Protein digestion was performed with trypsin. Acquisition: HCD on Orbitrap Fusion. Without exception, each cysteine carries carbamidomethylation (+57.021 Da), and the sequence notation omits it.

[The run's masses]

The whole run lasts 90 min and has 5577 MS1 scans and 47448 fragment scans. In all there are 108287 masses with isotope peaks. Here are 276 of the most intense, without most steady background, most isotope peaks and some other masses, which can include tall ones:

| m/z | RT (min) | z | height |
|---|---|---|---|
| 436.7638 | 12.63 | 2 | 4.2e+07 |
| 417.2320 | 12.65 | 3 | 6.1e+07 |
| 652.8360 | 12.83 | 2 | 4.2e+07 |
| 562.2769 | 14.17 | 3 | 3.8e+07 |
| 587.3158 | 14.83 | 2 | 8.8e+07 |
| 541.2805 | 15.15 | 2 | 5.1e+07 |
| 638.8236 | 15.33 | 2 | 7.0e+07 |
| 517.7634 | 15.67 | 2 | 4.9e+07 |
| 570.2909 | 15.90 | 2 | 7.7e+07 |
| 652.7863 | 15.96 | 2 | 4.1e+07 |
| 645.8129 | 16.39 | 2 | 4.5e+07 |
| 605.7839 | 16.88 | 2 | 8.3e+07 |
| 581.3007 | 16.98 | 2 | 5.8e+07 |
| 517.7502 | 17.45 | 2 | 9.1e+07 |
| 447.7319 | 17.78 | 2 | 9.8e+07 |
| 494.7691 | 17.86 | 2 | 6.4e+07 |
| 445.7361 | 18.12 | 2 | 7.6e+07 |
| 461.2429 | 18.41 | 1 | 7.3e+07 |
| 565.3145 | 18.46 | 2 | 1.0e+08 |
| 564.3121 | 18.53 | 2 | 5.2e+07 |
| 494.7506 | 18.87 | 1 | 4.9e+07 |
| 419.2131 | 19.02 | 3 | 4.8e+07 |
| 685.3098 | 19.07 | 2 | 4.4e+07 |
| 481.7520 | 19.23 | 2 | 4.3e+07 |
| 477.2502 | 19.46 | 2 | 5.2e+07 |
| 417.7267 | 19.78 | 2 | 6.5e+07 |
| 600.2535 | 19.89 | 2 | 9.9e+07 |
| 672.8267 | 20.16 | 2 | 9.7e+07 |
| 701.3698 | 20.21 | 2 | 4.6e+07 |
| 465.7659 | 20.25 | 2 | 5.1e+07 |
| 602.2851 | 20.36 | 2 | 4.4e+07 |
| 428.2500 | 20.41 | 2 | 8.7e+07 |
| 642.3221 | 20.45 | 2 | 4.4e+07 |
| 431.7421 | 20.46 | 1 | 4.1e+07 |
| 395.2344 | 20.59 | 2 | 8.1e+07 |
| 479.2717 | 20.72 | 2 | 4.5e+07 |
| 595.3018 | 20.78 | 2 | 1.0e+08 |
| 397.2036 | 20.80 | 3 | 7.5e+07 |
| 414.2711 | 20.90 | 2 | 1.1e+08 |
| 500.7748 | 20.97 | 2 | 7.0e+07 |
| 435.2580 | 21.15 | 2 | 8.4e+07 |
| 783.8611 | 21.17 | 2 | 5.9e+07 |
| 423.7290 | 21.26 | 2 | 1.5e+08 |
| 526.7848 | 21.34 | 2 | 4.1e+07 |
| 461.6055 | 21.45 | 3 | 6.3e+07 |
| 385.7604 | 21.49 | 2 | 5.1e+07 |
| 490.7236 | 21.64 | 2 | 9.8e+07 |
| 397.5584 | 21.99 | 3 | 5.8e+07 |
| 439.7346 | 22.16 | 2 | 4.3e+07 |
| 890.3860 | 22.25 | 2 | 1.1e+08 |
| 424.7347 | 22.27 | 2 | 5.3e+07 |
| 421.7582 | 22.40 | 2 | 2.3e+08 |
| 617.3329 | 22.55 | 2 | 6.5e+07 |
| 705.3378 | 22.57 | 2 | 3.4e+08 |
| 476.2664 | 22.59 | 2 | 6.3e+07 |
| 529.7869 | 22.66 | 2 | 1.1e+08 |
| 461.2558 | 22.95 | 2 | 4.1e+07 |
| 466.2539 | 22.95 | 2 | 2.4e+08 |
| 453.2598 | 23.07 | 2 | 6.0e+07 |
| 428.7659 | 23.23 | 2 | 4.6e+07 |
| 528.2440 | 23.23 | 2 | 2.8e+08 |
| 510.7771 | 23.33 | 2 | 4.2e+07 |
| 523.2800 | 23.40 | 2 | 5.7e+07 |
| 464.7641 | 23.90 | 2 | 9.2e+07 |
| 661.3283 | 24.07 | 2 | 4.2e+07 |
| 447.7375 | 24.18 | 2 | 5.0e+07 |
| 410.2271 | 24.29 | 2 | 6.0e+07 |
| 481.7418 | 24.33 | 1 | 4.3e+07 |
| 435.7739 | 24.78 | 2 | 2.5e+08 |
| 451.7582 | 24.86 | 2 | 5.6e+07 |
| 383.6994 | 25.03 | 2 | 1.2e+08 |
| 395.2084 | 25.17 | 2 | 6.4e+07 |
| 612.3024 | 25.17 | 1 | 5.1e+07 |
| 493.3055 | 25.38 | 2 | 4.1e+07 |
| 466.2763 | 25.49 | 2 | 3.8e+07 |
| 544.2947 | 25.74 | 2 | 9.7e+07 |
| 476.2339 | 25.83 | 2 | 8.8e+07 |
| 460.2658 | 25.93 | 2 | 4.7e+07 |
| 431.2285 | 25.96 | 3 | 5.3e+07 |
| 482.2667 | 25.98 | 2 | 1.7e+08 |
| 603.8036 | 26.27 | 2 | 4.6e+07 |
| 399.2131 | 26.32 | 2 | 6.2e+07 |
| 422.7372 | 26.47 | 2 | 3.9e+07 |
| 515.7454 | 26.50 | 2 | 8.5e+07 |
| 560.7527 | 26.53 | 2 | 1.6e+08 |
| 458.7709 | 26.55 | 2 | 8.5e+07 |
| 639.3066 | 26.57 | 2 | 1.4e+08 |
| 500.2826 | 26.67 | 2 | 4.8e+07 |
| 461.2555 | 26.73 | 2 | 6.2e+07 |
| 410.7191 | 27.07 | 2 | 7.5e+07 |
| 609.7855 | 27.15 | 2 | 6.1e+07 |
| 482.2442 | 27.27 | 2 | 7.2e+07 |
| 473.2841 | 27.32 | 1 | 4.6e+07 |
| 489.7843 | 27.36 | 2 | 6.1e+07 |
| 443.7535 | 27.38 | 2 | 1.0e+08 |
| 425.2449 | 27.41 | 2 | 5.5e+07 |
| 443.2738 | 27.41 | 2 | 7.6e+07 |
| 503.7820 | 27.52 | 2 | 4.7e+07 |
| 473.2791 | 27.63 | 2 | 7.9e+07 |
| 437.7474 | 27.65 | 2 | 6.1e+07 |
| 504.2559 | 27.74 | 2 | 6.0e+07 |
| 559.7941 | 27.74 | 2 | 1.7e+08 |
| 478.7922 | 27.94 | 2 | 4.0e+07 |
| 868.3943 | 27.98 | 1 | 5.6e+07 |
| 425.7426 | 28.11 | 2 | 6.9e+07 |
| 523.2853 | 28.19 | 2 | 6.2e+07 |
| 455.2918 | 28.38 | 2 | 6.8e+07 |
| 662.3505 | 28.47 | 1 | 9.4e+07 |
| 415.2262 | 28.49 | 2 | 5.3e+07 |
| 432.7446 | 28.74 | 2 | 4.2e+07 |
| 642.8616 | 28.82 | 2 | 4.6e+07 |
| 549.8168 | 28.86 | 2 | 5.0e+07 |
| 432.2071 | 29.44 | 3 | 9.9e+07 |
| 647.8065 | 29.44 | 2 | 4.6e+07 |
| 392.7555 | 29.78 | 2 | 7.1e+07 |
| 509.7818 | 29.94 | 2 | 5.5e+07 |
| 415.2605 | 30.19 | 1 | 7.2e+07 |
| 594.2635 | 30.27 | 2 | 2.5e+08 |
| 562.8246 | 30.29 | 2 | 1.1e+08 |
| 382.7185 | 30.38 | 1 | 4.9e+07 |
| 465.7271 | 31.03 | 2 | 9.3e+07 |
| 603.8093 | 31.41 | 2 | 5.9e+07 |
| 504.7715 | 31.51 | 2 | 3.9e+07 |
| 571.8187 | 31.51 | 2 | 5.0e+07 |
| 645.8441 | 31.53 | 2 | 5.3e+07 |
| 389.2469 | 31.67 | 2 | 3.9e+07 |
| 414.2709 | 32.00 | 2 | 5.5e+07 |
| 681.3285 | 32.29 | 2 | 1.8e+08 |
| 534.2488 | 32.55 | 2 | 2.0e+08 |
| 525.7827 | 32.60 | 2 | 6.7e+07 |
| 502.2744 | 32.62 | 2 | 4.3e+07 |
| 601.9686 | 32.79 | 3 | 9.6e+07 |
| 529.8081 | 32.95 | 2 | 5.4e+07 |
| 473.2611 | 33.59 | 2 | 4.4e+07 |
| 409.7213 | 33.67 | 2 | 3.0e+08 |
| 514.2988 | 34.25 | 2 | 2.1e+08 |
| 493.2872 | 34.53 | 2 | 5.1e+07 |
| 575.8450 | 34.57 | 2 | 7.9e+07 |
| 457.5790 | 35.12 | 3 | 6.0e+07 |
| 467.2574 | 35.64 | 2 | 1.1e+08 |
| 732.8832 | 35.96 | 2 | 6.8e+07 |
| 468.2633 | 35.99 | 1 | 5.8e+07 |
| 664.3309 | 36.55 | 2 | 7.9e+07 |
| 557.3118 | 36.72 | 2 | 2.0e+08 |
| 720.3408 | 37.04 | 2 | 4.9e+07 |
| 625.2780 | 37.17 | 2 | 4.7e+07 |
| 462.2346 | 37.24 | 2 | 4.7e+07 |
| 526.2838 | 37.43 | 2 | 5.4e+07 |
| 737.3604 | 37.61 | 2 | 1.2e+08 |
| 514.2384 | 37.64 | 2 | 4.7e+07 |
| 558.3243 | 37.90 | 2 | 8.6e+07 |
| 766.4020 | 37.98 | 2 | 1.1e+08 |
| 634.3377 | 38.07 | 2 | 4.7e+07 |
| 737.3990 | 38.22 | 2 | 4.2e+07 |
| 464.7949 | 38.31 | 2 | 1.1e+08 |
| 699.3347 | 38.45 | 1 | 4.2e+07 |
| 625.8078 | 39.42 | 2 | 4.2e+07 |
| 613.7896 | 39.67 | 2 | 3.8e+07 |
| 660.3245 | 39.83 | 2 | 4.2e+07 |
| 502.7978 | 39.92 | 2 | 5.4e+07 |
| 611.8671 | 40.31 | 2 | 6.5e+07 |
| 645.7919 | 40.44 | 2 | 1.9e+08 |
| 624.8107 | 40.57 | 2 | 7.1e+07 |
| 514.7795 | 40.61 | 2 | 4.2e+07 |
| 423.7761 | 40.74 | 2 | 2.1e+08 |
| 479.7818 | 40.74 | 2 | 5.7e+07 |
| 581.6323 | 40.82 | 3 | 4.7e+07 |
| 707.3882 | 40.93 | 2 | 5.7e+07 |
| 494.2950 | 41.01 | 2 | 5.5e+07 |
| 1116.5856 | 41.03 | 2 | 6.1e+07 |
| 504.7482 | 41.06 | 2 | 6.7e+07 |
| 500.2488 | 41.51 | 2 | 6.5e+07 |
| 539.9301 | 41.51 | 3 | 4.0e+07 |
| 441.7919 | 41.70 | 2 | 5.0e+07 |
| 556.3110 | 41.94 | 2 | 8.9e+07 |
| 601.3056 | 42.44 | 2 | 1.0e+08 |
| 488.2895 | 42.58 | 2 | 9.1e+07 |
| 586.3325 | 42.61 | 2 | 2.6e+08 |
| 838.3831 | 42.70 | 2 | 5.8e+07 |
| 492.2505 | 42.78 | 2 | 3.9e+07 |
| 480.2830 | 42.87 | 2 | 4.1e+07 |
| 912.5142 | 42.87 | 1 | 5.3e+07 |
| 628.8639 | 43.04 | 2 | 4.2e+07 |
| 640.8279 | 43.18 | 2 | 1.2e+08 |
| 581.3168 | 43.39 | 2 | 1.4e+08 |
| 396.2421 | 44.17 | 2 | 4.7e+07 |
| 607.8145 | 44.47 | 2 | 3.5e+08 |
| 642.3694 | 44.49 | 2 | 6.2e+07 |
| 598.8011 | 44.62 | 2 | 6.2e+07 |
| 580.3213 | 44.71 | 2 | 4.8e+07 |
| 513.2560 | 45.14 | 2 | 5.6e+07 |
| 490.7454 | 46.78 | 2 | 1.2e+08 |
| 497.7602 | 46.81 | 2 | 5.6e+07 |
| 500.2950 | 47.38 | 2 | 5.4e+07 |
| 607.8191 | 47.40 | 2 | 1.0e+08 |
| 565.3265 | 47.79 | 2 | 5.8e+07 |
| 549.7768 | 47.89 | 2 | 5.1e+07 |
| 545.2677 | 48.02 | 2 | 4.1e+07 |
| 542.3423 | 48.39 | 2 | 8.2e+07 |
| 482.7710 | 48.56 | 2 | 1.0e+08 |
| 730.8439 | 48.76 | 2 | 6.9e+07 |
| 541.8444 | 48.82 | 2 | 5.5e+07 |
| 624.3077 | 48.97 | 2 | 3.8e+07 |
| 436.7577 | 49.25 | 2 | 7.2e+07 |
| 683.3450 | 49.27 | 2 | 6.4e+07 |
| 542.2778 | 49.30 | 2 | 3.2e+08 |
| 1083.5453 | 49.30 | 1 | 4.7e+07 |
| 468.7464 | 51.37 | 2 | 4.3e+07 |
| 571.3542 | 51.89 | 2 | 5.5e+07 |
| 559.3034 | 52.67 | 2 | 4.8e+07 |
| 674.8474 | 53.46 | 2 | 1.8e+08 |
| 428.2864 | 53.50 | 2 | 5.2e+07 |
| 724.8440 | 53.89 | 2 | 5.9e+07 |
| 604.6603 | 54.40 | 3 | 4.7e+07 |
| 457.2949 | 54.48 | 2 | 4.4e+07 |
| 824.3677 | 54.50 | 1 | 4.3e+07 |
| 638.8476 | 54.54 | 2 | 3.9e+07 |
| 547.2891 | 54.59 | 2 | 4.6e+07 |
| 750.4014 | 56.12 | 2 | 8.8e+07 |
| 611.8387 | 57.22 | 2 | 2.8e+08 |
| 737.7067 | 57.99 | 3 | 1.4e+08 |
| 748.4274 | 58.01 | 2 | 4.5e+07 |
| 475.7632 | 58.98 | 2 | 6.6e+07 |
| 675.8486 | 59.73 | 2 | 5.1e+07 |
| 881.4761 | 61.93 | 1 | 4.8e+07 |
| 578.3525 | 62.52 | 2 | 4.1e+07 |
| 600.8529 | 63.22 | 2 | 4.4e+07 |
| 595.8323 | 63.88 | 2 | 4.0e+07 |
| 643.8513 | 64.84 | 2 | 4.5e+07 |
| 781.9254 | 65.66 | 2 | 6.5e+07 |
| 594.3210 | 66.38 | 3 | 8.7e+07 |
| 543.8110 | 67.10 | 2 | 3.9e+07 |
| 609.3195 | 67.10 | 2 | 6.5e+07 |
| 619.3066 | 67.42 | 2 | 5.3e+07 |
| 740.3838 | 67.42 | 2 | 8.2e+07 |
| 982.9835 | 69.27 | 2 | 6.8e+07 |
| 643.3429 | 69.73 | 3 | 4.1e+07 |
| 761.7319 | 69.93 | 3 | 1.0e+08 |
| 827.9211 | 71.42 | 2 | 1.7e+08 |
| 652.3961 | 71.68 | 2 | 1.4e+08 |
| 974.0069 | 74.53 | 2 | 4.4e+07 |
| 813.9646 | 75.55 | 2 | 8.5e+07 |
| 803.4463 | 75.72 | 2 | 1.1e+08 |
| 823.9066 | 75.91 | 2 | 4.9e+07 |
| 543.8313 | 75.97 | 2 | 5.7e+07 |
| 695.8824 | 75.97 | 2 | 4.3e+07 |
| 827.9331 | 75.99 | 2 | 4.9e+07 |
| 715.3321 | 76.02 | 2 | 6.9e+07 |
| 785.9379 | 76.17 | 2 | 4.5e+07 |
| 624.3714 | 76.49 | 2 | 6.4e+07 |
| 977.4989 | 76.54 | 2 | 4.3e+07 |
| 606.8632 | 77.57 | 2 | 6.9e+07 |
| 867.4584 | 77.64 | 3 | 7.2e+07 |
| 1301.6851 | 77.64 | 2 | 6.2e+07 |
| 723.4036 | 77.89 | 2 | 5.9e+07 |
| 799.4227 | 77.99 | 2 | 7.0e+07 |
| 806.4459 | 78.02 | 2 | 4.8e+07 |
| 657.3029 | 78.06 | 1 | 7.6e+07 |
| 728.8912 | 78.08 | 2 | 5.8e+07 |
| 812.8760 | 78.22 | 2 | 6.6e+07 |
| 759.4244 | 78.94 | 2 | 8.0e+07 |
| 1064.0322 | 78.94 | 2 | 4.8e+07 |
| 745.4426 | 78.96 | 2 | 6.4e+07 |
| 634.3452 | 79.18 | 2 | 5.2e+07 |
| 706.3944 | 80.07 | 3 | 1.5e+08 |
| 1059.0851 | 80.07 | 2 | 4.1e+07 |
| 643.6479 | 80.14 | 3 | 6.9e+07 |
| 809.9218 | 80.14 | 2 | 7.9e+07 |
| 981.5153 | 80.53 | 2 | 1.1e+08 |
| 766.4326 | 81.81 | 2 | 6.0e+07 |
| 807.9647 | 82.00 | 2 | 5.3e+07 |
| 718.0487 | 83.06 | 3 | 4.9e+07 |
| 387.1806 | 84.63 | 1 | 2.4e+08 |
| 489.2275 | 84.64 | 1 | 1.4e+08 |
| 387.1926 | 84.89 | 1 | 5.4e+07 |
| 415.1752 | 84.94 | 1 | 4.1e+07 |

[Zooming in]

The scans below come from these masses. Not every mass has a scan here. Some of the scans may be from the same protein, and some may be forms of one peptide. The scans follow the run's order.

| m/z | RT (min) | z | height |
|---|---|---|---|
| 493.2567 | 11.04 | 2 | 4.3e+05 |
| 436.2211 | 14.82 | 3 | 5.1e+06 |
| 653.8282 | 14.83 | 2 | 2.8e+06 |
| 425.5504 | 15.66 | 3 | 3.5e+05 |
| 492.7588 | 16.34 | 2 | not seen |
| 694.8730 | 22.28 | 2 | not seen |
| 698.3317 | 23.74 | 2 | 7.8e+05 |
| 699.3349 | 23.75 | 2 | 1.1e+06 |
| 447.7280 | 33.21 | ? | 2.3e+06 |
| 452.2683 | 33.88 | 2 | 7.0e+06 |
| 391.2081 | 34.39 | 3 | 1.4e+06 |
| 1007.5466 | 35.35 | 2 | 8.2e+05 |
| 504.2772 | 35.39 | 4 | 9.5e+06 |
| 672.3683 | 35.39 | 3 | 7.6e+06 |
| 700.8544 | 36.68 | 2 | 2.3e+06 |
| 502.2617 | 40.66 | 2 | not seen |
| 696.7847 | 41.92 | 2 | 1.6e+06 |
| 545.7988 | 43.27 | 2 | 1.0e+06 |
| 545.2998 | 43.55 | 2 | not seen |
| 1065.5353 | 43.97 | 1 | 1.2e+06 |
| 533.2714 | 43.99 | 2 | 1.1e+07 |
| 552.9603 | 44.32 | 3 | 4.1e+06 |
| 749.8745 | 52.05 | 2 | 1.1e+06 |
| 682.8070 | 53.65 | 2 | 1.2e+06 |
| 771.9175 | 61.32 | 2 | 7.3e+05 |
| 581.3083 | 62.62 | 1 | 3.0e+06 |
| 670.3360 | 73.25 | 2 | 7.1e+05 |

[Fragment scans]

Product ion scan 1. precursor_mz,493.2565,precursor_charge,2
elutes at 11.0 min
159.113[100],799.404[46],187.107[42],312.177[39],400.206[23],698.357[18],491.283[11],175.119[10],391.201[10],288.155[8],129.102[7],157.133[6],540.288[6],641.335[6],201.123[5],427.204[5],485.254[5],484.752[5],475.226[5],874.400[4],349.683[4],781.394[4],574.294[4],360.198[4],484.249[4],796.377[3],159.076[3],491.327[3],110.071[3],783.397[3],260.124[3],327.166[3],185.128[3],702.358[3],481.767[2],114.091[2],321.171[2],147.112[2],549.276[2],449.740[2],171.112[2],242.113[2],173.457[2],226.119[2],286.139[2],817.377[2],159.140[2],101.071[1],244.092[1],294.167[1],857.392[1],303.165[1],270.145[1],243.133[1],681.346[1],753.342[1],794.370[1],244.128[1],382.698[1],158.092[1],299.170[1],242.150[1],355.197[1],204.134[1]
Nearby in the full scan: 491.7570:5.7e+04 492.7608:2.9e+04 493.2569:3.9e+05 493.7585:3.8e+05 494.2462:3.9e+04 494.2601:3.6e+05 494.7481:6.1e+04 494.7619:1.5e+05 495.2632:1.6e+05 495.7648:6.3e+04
Fragment matches: 159.113 [a2+], 799.404 [y7+], 187.107 [b2+], 312.177 [y2+], 400.206 [y7++], 698.357 [y6+], 175.119 [y1+], 391.201 [y7-H2O++], 288.155 [b3+], 540.288 [y4+], 641.335 [y5+], 201.123 [VT internal], 427.204 [y3+], 349.683 [y6++], 781.394 [y7-H2O+], 484.249 [prec-H2O++], 159.076 [TG internal], 110.071 [H immonium], 260.124 [TGT internal], 327.166 [b4-H2O+], 321.171 [y5++], 449.740 [y8++], 242.113 [TGT-H2O internal], 294.167 [y2-H2O+], 270.145 [b3-H2O+], 158.092 [y1-NH3+]
Sequence: SVTGTLDHR
Estimated probability: 99%

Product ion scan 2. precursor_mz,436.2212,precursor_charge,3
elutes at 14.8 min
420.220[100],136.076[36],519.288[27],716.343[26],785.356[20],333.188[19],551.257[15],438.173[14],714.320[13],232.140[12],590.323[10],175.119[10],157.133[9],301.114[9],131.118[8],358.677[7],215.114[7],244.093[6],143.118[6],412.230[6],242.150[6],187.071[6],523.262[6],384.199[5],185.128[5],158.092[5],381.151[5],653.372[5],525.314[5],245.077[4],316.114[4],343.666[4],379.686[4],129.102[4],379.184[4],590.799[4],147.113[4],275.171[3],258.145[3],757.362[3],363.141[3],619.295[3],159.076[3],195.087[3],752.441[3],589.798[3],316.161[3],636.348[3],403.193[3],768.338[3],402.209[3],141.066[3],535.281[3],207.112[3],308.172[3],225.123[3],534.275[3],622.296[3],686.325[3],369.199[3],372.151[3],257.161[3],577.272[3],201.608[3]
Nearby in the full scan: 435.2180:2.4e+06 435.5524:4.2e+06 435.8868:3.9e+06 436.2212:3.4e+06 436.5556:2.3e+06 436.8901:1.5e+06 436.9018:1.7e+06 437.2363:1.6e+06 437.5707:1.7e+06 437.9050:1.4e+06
Fragment matches: 420.220 [y4+], 136.076 [Y immonium], 519.288 [y5+], 785.356 [b7+], 333.188 [y3+], 551.257 [b5+], 438.173 [b4+], 714.320 [b6+], 232.140 [y2+], 590.323 [y6+], 175.119 [y1+], 215.114 [y2-NH3+], 244.093 [b2+], 523.262 [a5+], 158.092 [y1-NH3+], 381.151 [b3+], 258.145 [AVS internal], 757.362 [a7+], 363.141 [b3-H2O+], 159.076 [TG internal], 195.087 [HG internal], 316.161 [y3-NH3+], 403.193 [y4-NH3+], 768.338 [b7-NH3+], 402.209 [y4-H2O+], 141.066 [TG-H2O internal], 308.172 [HGI internal], 686.325 [a6+], 201.608 [y4-H2O++]
Sequence: NEHGIYAVSTGR as its M+3 isotope
Estimated probability: 99%

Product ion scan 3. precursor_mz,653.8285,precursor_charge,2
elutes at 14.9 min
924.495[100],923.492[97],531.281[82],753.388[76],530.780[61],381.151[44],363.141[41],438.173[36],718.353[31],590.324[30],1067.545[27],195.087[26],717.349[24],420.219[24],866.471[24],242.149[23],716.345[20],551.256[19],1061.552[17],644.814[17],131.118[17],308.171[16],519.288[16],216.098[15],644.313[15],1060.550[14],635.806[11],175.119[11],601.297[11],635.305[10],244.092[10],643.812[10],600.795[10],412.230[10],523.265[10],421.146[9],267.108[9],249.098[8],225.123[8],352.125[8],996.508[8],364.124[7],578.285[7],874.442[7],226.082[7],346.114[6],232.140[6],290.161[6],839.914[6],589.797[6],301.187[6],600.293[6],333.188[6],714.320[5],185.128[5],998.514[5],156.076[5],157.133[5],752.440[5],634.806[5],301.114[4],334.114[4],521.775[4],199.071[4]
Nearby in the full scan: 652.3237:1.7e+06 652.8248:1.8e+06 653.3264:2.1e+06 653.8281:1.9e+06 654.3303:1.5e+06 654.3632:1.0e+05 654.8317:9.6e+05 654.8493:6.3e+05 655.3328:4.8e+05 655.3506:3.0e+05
Fragment matches: 924.495 [y9+ 13C], 923.492 [y9+], 531.281 [y10++ 13C], 753.388 [y7+], 530.780 [y10++], 381.151 [b3+], 363.141 [b3-H2O+], 438.173 [b4+], 590.324 [y6+], 195.087 [HG internal], 420.219 [y4+], 866.471 [y8+], 551.256 [b5+], 1061.552 [y10+ 13C], 644.814 [prec-NH3++ 13C2], 308.171 [HGI internal], 519.288 [y5+], 216.098 [a2+], 644.313 [prec-NH3++ 13C], 1060.550 [y10+], 175.119 [y1+], 244.092 [b2+], 643.812 [prec-NH3++], 523.265 [a5+], 421.146 [b4-NH3+], 267.108 [EH internal], 249.098 [EH-H2O internal], 364.124 [b3-NH3+], 226.082 [b2-H2O+], 232.140 [y2+], 333.188 [y3+], 714.320 [b6+], 521.775 [y10-H2O++]
Sequence: NEHGIYAVSTGR as its M+3 isotope
Estimated probability: 99%

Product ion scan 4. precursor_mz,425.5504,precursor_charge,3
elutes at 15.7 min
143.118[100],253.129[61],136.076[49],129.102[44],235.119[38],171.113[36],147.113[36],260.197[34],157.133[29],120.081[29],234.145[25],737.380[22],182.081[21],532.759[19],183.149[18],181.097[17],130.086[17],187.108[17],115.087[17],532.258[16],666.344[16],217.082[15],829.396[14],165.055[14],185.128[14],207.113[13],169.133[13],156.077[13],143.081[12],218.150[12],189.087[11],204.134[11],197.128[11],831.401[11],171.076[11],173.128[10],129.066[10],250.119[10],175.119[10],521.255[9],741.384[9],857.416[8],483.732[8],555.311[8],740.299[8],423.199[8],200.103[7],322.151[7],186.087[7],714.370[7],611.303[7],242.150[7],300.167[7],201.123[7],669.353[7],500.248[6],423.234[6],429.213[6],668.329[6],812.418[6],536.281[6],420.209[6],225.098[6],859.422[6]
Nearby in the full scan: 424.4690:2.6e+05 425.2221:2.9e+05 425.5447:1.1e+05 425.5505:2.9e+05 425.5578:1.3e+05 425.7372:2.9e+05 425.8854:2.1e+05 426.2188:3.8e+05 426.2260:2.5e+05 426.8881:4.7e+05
Fragment matches: 129.102 [y1-H2O+], 171.113 [a2+], 147.113 [y1+], 120.081 [F immonium], 234.145 [y2+], 181.097 [b2-H2O+], 130.086 [y1-NH3+], 521.255 [y5+], 423.199 [b4+], 668.329 [y6+], 536.281 [b5+], 420.209 [y4+]
Sequence: TPSHIAFTADSK
Estimated probability: 99%

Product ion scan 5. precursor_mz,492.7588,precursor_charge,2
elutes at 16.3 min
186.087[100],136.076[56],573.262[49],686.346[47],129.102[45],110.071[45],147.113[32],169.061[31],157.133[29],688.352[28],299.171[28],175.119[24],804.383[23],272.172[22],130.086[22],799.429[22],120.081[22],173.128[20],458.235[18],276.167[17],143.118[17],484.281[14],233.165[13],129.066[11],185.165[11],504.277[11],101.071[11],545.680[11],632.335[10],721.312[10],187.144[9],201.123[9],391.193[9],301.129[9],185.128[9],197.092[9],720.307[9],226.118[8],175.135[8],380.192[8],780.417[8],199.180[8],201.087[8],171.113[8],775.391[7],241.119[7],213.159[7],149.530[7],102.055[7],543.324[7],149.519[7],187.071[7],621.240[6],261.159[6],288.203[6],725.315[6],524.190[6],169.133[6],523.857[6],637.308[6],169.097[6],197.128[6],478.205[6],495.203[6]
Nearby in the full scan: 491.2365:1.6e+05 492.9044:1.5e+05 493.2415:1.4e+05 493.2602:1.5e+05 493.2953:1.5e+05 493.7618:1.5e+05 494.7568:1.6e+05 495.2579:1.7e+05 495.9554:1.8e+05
Fragment matches: 186.087 [b2+], 573.262 [y5+], 686.346 [y6+], 169.061 [b2-NH3+], 299.171 [b3+], 175.119 [y1+], 272.172 [y2+], 799.429 [y7+], 458.235 [y4+], 101.071 [Q immonium], 102.055 [E immonium]
Sequence: GQILN[+0.9840]GEPR
Estimated probability: 99%

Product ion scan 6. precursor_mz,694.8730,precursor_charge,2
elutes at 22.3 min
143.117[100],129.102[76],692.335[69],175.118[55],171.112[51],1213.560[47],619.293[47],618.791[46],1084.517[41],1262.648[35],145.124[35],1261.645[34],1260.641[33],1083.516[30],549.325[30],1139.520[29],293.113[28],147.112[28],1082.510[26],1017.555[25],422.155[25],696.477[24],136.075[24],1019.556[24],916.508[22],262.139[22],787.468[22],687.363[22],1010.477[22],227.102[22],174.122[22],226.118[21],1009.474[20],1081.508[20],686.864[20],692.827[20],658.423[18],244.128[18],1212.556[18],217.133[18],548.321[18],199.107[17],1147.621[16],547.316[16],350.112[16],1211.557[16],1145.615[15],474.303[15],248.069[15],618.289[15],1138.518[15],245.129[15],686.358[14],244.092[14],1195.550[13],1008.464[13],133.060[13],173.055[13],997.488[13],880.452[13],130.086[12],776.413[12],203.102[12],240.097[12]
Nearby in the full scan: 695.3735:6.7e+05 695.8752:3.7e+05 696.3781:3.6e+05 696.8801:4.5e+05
Fragment matches: 175.118 [y1+], 1262.648 [y11+ 13C2], 1261.645 [y11+ 13C], 1260.641 [y11+], 1017.555 [y9+], 916.508 [y8+], 787.468 [y7+], 687.363 [prec-NH3++ 13C2], 227.102 [b2-NH3+], 226.118 [b2-H2O+], 686.864 [prec-NH3++ 13C], 658.423 [y6+], 244.128 [b2+], 1145.615 [y10+], 474.303 [y4+], 686.358 [prec-NH3++]
Sequence: KDQTEQ[+0.9840]ALTVVR
Estimated probability: 99%

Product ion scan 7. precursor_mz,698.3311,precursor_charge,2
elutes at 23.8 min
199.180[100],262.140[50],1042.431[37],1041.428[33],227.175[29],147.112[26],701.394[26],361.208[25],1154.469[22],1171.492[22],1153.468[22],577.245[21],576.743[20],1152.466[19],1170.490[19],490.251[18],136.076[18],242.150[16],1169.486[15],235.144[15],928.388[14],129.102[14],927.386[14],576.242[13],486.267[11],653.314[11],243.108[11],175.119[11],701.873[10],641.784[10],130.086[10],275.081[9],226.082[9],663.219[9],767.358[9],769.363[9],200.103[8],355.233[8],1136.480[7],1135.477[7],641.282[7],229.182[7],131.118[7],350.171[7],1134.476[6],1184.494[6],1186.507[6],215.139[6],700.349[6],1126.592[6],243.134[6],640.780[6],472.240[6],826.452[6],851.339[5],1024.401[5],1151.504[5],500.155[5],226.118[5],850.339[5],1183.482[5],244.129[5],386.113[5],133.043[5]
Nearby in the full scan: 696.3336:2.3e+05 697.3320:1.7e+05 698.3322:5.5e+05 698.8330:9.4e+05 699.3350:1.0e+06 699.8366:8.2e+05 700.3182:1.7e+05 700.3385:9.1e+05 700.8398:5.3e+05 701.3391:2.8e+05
Fragment matches: 199.180 [a2+], 262.140 [y2+], 1042.431 [y8+ 13C], 1041.428 [y8+], 227.175 [b2+], 147.112 [y1+], 361.208 [y3+], 1154.469 [y9-NH3+ 13C2], 1171.492 [y9+ 13C2], 1153.468 [y9-NH3+ 13C], 1152.466 [y9-NH3+], 1170.490 [y9+ 13C], 490.251 [y4+], 136.076 [Y immonium], 242.150 [LQ internal], 1169.486 [y9+], 928.388 [y7+ 13C], 129.102 [y1-H2O+], 927.386 [y7+], 576.242 [y9-H2O++], 653.314 [y5+], 243.108 [QN internal], 641.784 [y10++], 130.086 [y1-NH3+], 275.081 [NC internal], 767.358 [y6+], 355.233 [b3+], 472.240 [y4-H2O+], 1024.401 [y8-NH3+], 244.129 [y2-H2O+], 133.043 [C(cam) immonium]
Sequence: LLQNCNYEVDK
Estimated probability: 99%

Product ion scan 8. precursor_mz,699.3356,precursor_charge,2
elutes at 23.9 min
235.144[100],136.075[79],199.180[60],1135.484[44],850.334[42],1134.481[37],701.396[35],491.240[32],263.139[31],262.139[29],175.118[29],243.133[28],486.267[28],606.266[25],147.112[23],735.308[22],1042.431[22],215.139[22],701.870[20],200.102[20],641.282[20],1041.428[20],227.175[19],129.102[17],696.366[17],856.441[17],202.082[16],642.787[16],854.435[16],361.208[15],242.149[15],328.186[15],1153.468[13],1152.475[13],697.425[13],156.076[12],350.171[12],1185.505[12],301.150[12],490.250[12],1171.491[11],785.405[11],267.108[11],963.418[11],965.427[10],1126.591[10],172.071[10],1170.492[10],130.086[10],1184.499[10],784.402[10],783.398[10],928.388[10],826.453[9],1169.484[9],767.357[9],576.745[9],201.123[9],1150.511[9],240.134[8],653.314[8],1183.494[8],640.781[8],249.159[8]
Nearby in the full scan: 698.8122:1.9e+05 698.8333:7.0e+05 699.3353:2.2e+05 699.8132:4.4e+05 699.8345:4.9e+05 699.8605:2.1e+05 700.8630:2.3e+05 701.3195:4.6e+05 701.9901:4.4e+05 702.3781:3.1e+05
Fragment matches: 136.075 [Y immonium], 199.180 [a2+], 262.139 [y2+], 147.112 [y1+], 1042.431 [y8+ 13C], 1041.428 [y8+], 227.175 [b2+], 129.102 [y1-H2O+], 361.208 [y3+], 490.250 [y4+], 1171.491 [y9+ 13C2], 1170.492 [y9+ 13C], 130.086 [y1-NH3+], 1169.484 [y9+], 767.357 [y6+], 653.314 [y5+]
Sequence: LLQNCNYEVDK as its M+2 isotope
Estimated probability: 99%

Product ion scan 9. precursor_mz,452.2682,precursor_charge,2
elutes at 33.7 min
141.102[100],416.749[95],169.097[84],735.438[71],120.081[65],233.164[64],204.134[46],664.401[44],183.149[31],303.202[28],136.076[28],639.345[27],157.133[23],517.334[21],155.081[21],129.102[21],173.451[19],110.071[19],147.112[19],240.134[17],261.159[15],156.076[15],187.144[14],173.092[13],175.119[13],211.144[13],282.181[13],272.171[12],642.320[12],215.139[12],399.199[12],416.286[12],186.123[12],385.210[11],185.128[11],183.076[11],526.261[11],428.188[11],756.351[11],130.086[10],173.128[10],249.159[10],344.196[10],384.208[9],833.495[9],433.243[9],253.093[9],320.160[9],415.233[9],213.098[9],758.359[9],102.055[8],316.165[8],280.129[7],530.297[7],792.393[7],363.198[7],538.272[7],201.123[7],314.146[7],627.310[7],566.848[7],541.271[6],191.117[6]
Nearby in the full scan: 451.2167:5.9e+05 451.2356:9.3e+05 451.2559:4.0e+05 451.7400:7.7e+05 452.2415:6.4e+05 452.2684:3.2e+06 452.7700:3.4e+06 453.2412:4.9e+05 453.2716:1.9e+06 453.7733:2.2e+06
Fragment matches: 141.102 [a2+], 416.749 [y8++], 169.097 [b2+], 735.438 [y7+], 120.081 [F immonium], 204.134 [y2+], 664.401 [y6+], 303.202 [y3+], 517.334 [y5+], 129.102 [y1-H2O+], 147.112 [y1+], 240.134 [b3+], 187.144 [TL-CO internal], 215.139 [TL internal], 416.286 [y4+], 186.123 [y2-H2O+], 130.086 [y1-NH3+], 433.243 [AFTL internal], 320.160 [AFT internal], 316.165 [PAF internal], 530.297 [PAFTL internal]
Sequence: APAFTLVGK
Estimated probability: 99%

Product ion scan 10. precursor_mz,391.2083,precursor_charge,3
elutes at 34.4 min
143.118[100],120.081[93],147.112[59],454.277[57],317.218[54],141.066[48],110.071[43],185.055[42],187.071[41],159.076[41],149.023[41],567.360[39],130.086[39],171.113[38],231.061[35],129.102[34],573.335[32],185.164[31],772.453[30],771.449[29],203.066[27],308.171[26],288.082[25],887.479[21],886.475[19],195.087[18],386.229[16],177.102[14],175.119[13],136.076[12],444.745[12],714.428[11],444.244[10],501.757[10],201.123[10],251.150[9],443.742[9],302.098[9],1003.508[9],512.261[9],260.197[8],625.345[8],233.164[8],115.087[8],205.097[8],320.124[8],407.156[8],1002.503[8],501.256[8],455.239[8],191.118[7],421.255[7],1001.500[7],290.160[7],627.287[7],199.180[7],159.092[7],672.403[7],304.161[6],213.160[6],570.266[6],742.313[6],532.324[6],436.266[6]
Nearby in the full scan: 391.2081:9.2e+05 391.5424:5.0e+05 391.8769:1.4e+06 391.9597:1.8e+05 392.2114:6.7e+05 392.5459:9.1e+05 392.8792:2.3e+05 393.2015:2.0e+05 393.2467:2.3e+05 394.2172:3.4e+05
Fragment matches: 143.118 [a2+], 120.081 [F immonium], 147.112 [y1+], 454.277 [y4+], 317.218 [y3+], 110.071 [H immonium], 187.071 [AD internal], 159.076 [AD-CO internal], 567.360 [y5+], 130.086 [y1-NH3+], 171.113 [b2+], 231.061 [DD internal], 129.102 [y1-H2O+], 771.449 [y7+], 203.066 [DD-CO internal], 308.171 [LHG internal], 288.082 [DDG internal], 887.479 [y8+ 13C], 886.475 [y8+], 195.087 [HG internal], 386.229 [y7++], 177.102 [GF-CO internal], 444.745 [y8++ 13C2], 714.428 [y6+], 444.244 [y8++ 13C], 251.150 [LH internal], 443.742 [y8++], 302.098 [ADD internal], 1003.508 [y9+ 13C2], 260.197 [y2+], 205.097 [GF internal], 320.124 [DGF internal], 1002.503 [y9+ 13C], 501.256 [y9++], 455.239 [GFLH internal], 421.255 [LHGI internal], 1001.500 [y9+], 436.266 [y4-H2O+]
Sequence: VADDGFLHGIK
Estimated probability: 99%

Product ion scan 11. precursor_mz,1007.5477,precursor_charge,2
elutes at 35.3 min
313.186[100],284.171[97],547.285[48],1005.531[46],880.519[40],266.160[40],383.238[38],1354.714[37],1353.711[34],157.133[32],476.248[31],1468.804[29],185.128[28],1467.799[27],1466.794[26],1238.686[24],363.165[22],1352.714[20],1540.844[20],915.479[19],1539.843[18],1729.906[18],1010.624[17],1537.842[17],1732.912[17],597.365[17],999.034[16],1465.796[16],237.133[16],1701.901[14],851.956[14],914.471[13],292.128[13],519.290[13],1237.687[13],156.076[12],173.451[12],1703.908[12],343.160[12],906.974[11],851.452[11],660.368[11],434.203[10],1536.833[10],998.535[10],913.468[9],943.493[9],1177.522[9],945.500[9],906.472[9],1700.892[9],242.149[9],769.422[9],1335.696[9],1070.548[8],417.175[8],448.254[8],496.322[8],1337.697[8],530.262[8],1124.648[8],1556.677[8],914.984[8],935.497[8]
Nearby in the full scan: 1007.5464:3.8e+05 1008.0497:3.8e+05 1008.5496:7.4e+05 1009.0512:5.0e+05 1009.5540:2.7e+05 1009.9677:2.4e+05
Fragment matches: 313.186 [b3+], 284.171 [y2+], 547.285 [b5+], 880.519 [y8+], 266.160 [y2-H2O+], 383.238 [y3+], 1354.714 [y12+ 13C2], 1353.711 [y12+ 13C], 157.133 [a2+], 476.248 [b4+], 1468.804 [y13+ 13C3], 185.128 [b2+], 1467.799 [y13+ 13C2], 1466.794 [y13+ 13C], 1238.686 [y11+ 13C], 363.165 [QYA internal], 1352.714 [y12+], 1537.842 [y14+ 13C], 597.365 [y5+], 1465.796 [y13+], 237.133 [VH internal], 914.471 [y16++], 292.128 [QY internal], 519.290 [a5+], 1237.687 [y11+], 343.160 [IDN internal], 660.368 [b6+], 1536.833 [y14+], 242.149 [IQ internal], 1335.696 [y12-NH3+], 448.254 [a4+], 496.322 [y4+], 530.262 [b5-NH3+]
Sequence: AIQYAIDNDKPSVTIVHK as its M+2 isotope
Estimated probability: 99%

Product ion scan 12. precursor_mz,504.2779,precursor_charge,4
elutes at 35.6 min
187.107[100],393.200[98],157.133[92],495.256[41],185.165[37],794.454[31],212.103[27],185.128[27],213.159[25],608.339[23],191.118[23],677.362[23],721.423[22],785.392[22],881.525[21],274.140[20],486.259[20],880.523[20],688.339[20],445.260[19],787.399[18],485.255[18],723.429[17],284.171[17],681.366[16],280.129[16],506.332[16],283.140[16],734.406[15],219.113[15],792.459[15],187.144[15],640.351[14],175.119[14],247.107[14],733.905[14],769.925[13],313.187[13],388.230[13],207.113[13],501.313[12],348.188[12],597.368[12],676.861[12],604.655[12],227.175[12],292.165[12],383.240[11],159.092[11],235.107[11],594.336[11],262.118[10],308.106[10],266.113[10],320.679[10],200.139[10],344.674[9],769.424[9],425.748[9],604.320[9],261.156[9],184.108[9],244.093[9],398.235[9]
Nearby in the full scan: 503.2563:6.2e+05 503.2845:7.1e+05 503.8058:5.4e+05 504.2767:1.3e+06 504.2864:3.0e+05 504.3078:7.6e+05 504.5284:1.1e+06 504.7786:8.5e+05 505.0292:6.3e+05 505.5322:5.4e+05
Fragment matches: 157.133 [a2+], 185.128 [b2+], 677.362 [y12++ 13C], 881.525 [y8+ 13C], 880.523 [y8+], 284.171 [y2+], 313.187 [b3+], 597.368 [y5+], 676.861 [y12++], 383.240 [y3+]
Sequence: AIQYAIDNDKPSVTIVHK as its M+2 isotope
Estimated probability: 85%
Not ruled out: none of these (15%)

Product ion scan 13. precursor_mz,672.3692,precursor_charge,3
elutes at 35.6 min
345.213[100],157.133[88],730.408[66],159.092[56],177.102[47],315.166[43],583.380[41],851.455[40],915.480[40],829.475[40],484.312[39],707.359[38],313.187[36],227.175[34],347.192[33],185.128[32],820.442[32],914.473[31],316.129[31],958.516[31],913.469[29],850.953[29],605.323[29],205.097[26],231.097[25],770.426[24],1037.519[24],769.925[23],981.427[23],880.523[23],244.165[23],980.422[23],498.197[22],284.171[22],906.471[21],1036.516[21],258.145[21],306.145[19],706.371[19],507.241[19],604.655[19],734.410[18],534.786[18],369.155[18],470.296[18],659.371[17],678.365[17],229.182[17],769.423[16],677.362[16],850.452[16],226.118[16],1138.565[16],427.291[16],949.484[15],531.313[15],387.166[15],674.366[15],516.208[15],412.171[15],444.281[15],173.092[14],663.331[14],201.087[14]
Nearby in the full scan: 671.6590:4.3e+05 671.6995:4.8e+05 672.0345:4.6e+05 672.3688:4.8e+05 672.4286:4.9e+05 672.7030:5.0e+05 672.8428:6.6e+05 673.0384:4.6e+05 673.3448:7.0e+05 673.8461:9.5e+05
Fragment matches: 157.133 [a2+], 851.455 [y15++ 13C2], 313.187 [b3+], 185.128 [b2+], 914.473 [y16++], 850.953 [y15++ 13C], 880.523 [y8+], 284.171 [y2+], 850.452 [y15++]
Sequence: AIQYAIDNDKPSVTIVHK as its M+3 isotope
Estimated probability: 40%
Not ruled out: none of these (60%)

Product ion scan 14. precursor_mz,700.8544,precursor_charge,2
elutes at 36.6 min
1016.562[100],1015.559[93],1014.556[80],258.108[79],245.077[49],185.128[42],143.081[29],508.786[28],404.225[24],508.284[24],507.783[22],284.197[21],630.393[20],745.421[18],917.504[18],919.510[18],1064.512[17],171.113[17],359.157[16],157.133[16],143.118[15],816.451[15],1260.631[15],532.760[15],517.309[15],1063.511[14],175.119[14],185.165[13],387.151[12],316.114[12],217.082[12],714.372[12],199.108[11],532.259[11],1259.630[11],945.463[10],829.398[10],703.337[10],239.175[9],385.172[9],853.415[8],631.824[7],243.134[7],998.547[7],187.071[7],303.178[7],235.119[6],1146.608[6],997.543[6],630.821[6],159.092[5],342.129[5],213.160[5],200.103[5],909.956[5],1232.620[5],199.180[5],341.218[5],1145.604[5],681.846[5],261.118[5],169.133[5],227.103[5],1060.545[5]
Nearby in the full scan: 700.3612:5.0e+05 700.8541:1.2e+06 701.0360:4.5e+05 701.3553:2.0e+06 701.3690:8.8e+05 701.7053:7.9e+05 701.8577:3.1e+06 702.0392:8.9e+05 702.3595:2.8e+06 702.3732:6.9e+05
Fragment matches: 1016.562 [y9+ 13C2], 1015.559 [y9+ 13C], 1014.556 [y9+], 258.108 [b3+], 143.081 [b2+], 508.786 [y9++ 13C2], 404.225 [y3+], 508.284 [y9++ 13C], 507.783 [y9++], 630.393 [y5+], 745.421 [y6+], 917.504 [y8+], 359.157 [a4+], 816.451 [y7+], 517.309 [y4+], 175.119 [y1+], 387.151 [b4+], 316.114 [ADE internal], 385.172 [PTAD internal], 303.178 [y2+], 342.129 [DEP internal]
Sequence: AADEPTADLLTQR
Estimated probability: 99%

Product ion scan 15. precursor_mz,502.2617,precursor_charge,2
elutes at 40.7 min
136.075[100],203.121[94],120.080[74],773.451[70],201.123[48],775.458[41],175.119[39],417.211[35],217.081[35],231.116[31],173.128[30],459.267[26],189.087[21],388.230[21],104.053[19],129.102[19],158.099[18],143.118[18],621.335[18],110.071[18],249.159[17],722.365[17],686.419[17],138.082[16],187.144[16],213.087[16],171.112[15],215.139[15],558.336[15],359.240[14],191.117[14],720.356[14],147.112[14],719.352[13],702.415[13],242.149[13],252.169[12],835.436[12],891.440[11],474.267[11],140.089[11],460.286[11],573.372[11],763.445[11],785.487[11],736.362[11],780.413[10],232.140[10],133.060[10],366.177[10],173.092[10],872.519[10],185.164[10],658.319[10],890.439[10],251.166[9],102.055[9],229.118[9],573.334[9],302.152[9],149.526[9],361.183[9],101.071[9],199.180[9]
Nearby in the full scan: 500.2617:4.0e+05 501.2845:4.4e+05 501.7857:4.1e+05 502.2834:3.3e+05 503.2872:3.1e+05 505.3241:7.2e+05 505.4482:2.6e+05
Fragment matches: 120.080 [F immonium], 175.119 [y1+], 417.211 [y7++], 143.118 [a2+], 621.335 [y5+], 171.112 [b2+], 474.267 [y4+], 736.362 [y6+], 232.140 [y2+], 890.439 [y8+], 102.055 [E immonium], 361.183 [y3+]
Sequence: LGPDFIEGR
Estimated probability: 99%

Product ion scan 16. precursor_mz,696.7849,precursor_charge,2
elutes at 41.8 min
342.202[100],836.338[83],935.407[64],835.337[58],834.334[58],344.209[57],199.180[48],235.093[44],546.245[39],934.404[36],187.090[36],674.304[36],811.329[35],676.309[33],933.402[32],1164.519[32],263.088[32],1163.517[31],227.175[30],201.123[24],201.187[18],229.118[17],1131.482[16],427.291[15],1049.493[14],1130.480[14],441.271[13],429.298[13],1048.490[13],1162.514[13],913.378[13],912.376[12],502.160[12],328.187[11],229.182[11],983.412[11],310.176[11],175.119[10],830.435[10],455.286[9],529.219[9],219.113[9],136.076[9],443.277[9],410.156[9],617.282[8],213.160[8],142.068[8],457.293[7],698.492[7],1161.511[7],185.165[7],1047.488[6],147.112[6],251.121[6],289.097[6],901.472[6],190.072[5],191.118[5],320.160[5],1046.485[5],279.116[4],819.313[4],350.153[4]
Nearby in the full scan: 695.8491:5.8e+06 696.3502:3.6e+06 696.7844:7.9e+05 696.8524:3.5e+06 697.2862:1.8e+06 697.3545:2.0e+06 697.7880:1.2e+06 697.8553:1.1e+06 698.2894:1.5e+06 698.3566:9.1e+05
Fragment matches: 235.093 [a2+], 811.329 [y6+], 263.088 [b2+], 1131.482 [y9+ 13C], 1130.480 [y9+], 913.378 [y7+ 13C], 912.376 [y7+], 983.412 [y8+], 310.176 [y2+], 136.076 [Y immonium], 410.156 [b3+], 147.112 [y1+]
Sequence: MMFATPCEDYK
Estimated probability: 90%

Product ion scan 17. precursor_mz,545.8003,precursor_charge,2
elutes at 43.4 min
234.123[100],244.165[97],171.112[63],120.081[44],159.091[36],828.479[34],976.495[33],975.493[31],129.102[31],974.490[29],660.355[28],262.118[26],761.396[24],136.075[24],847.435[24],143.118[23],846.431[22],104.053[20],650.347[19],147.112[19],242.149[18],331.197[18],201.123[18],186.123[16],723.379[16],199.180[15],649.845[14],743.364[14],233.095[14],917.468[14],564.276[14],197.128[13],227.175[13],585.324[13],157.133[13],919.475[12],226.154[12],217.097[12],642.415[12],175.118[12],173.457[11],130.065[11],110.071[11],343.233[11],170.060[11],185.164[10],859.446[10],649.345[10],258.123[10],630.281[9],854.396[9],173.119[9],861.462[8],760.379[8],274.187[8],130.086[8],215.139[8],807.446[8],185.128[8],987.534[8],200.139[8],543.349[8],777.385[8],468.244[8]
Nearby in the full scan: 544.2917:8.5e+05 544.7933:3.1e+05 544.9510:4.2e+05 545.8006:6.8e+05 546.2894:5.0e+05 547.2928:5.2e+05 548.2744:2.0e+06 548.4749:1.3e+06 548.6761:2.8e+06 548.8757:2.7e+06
Fragment matches: 234.123 [a2+], 244.165 [y2+], 120.081 [F immonium], 828.479 [y8+], 129.102 [y1-H2O+], 262.118 [b2+], 847.435 [b8+ 13C], 846.431 [b8+], 147.112 [y1+], 226.154 [y2-H2O+], 642.415 [y6+], 343.233 [y3+], 130.086 [y1-NH3+], 543.349 [y5+]
Sequence: NFGEVSLVPK as its M+1 isotope
Estimated probability: 99%

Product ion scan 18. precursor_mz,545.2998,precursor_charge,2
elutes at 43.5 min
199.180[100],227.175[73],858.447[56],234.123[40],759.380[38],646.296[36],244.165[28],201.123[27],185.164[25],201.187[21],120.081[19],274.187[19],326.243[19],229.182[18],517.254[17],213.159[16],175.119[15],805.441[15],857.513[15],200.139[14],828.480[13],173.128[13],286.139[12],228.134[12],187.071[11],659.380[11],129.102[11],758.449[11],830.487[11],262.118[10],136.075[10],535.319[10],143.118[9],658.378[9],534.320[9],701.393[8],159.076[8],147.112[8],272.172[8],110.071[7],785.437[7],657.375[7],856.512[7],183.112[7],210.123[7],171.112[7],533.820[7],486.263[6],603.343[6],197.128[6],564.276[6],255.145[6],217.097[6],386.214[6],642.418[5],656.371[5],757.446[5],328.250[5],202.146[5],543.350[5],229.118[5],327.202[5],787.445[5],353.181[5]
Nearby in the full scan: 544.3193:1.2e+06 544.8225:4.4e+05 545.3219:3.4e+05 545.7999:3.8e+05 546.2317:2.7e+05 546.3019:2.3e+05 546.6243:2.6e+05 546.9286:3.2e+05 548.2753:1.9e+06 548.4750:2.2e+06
Fragment matches: 234.123 [a2+], 244.165 [y2+], 120.081 [F immonium], 828.480 [y8+], 129.102 [y1-H2O+], 262.118 [b2+], 147.112 [y1+], 642.418 [y6+], 543.350 [y5+]
Sequence: NFGEVSLVPK
Estimated probability: 90%

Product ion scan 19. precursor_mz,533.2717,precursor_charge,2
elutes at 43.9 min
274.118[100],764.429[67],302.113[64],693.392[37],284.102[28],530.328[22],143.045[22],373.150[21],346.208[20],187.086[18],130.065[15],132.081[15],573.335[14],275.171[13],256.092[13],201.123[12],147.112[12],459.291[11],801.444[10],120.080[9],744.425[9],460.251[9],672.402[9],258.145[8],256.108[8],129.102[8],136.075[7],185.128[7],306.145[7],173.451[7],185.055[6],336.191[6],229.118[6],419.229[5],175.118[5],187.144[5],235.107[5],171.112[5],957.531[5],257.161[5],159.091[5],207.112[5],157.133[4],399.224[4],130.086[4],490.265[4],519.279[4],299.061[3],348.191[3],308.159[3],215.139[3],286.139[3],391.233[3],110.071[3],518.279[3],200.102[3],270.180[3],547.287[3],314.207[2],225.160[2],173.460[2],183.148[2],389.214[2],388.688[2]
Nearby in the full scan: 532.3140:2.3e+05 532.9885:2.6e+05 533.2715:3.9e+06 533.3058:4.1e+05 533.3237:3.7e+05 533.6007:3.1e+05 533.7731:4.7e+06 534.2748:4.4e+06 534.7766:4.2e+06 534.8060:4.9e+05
Fragment matches: 274.118 [a2+], 764.429 [y7+], 302.113 [b2+], 693.392 [y6+], 284.102 [b2-H2O+], 530.328 [y5+], 373.150 [b3+], 346.208 [y3+], 275.171 [y2+], 147.112 [y1+], 459.291 [y4+], 258.145 [y2-NH3+], 129.102 [y1-H2O+], 136.075 [Y immonium], 185.128 [AL internal], 306.145 [AYA internal], 419.229 [AYAL internal], 235.107 [AY internal], 257.161 [y2-H2O+], 159.091 [W immonium], 207.112 [AY-CO internal], 157.133 [AL-CO internal], 130.086 [y1-NH3+], 348.191 [YAL internal], 200.102 [AQ internal]
Sequence: DWAYALAQK
Estimated probability: 99%

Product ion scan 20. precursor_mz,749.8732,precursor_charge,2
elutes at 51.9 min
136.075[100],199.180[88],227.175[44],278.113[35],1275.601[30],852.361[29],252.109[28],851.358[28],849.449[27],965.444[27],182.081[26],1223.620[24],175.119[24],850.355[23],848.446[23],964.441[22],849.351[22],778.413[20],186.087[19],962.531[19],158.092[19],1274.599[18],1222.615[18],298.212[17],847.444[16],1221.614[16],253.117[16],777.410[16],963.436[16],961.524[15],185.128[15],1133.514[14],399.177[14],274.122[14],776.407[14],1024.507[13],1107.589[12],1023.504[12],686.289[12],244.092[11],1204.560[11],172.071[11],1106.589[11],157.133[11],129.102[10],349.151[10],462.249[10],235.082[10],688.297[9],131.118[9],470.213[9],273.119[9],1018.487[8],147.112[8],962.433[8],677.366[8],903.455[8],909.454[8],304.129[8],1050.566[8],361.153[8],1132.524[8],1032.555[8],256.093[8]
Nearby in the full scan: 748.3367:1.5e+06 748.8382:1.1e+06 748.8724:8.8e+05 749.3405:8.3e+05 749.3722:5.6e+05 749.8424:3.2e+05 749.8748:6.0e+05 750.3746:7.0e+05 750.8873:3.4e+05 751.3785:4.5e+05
Fragment matches: 136.075 [Y immonium], 1223.620 [y11+], 175.119 [y1+], 158.092 [y1-NH3+], 274.122 [b2+], 1024.507 [y9+ 13C], 1023.504 [y9+], 462.249 [y4+], 909.454 [y8+], 361.153 [b3+]
Sequence: ICSLNNGYLGMVR as its M+2 isotope
Estimated probability: 85%
Not ruled out: none of these (15%)

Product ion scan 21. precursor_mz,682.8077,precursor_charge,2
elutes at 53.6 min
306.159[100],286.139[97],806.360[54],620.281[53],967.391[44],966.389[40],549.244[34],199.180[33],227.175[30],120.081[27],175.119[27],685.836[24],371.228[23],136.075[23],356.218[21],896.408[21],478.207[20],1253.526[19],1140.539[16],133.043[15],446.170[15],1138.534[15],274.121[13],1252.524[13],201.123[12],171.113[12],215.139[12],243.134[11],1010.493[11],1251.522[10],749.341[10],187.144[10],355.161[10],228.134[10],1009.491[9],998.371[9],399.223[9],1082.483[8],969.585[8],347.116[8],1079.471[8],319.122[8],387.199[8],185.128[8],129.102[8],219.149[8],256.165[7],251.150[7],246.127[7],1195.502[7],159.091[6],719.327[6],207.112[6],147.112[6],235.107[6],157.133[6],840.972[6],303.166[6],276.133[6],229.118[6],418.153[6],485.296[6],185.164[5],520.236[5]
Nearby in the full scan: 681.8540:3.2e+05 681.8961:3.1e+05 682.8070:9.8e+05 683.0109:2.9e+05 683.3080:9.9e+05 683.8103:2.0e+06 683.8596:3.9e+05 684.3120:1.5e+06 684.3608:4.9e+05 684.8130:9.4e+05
Fragment matches: 306.159 [y2+], 286.139 [b3+], 806.360 [y7+], 620.281 [y6+], 967.391 [y8+ 13C], 966.389 [y8+], 549.244 [y5+], 175.119 [y1+], 371.228 [a4+], 478.207 [y4+], 1253.526 [y11+ 13C2], 133.043 [C(cam) immonium], 446.170 [GDLC internal], 274.121 [LC internal], 1252.524 [y11+ 13C], 201.123 [DL-CO internal], 171.113 [b2+], 1251.522 [y11+], 399.223 [b4+], 347.116 [CW internal], 1079.471 [y9+], 319.122 [CW-CO internal], 246.127 [LC-CO internal], 159.091 [W immonium], 229.118 [DL internal], 418.153 [CWA internal]
Sequence: IGDLCWAAGDMR
Estimated probability: 99%

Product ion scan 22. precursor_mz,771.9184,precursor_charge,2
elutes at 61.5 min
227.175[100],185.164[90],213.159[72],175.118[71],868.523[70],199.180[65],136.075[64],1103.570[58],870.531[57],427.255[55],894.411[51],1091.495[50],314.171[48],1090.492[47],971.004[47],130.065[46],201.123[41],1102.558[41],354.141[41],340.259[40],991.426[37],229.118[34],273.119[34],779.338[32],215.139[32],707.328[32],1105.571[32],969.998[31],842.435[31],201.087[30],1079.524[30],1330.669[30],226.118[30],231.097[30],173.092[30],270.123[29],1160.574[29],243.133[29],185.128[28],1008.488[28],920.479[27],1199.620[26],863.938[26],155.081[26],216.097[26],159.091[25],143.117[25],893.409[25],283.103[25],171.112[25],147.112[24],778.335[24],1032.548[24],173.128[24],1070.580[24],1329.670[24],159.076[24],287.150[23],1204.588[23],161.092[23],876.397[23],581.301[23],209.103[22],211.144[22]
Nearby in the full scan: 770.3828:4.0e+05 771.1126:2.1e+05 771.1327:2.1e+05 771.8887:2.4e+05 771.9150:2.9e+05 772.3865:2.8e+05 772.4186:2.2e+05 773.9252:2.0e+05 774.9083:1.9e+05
Fragment matches: 227.175 [b2+], 175.118 [y1+], 199.180 [a2+], 1091.495 [y10+ 13C], 1090.492 [y10+], 340.259 [b3+], 991.426 [y9+], 876.397 [y8+]
Sequence: LLLIVDEVQAGCGR
Estimated probability: 90%

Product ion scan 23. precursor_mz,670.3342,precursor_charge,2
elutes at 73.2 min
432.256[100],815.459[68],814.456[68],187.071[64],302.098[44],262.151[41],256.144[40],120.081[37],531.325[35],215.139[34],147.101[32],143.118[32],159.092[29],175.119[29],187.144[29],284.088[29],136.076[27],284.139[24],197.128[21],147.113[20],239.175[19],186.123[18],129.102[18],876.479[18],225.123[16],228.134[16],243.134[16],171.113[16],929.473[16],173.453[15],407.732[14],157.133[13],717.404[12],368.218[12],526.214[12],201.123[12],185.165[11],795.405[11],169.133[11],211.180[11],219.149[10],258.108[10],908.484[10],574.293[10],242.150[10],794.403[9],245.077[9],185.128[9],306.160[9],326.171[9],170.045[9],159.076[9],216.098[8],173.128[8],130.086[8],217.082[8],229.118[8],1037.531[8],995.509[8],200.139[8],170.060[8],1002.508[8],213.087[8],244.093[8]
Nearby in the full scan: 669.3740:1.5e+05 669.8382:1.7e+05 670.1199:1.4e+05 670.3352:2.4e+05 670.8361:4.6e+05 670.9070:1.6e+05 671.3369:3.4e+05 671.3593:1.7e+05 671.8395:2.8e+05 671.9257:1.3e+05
Fragment matches: 432.256 [y4+], 815.459 [y7+ 13C], 814.456 [y7+], 302.098 [GED internal], 262.151 [y2+], 531.325 [y5+], 159.092 [W immonium], 175.119 [y1+], 284.088 [GED-H2O internal], 197.128 [a2+], 225.123 [b2+], 407.732 [y7++], 717.404 [y6+], 526.214 [b5+]
Sequence: [-17.0265]-QLGEDPWVGISR
Estimated probability: 99%

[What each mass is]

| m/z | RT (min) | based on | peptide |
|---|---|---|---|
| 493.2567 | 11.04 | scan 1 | SVTGTLDHR |
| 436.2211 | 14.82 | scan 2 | NEHGIYAVSTGR as its M+3 isotope |
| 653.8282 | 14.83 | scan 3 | NEHGIYAVSTGR as its M+3 isotope |
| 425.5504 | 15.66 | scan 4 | TPSHIAFTADSK |
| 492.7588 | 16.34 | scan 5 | GQILN[+0.9840]GEPR |
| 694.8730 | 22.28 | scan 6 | KDQTEQ[+0.9840]ALTVVR |
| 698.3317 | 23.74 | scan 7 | LLQNCNYEVDK |
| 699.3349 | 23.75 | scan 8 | LLQNCNYEVDK as its M+2 isotope |
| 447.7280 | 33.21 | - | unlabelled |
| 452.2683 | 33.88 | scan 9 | APAFTLVGK |
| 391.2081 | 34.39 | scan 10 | VADDGFLHGIK |
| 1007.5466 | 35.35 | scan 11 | AIQYAIDNDKPSVTIVHK as its M+2 isotope |
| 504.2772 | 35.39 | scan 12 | AIQYAIDNDKPSVTIVHK as its M+2 isotope |
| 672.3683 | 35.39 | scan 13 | AIQYAIDNDKPSVTIVHK as its M+3 isotope (only a guess) |
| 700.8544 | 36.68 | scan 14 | AADEPTADLLTQR |
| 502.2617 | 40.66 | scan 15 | LGPDFIEGR |
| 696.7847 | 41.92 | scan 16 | MMFATPCEDYK |
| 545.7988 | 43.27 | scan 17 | NFGEVSLVPK as its M+1 isotope |
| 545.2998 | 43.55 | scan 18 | NFGEVSLVPK |
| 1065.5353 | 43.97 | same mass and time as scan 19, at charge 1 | DWAYALAQK |
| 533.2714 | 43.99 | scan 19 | DWAYALAQK |
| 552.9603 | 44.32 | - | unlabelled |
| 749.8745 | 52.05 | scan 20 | ICSLNNGYLGMVR as its M+2 isotope |
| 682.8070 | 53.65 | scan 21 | IGDLCWAAGDMR |
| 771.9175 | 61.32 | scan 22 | LLLIVDEVQAGCGR |
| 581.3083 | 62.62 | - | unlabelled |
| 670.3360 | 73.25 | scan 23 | [-17.0265]-QLGEDPWVGISR |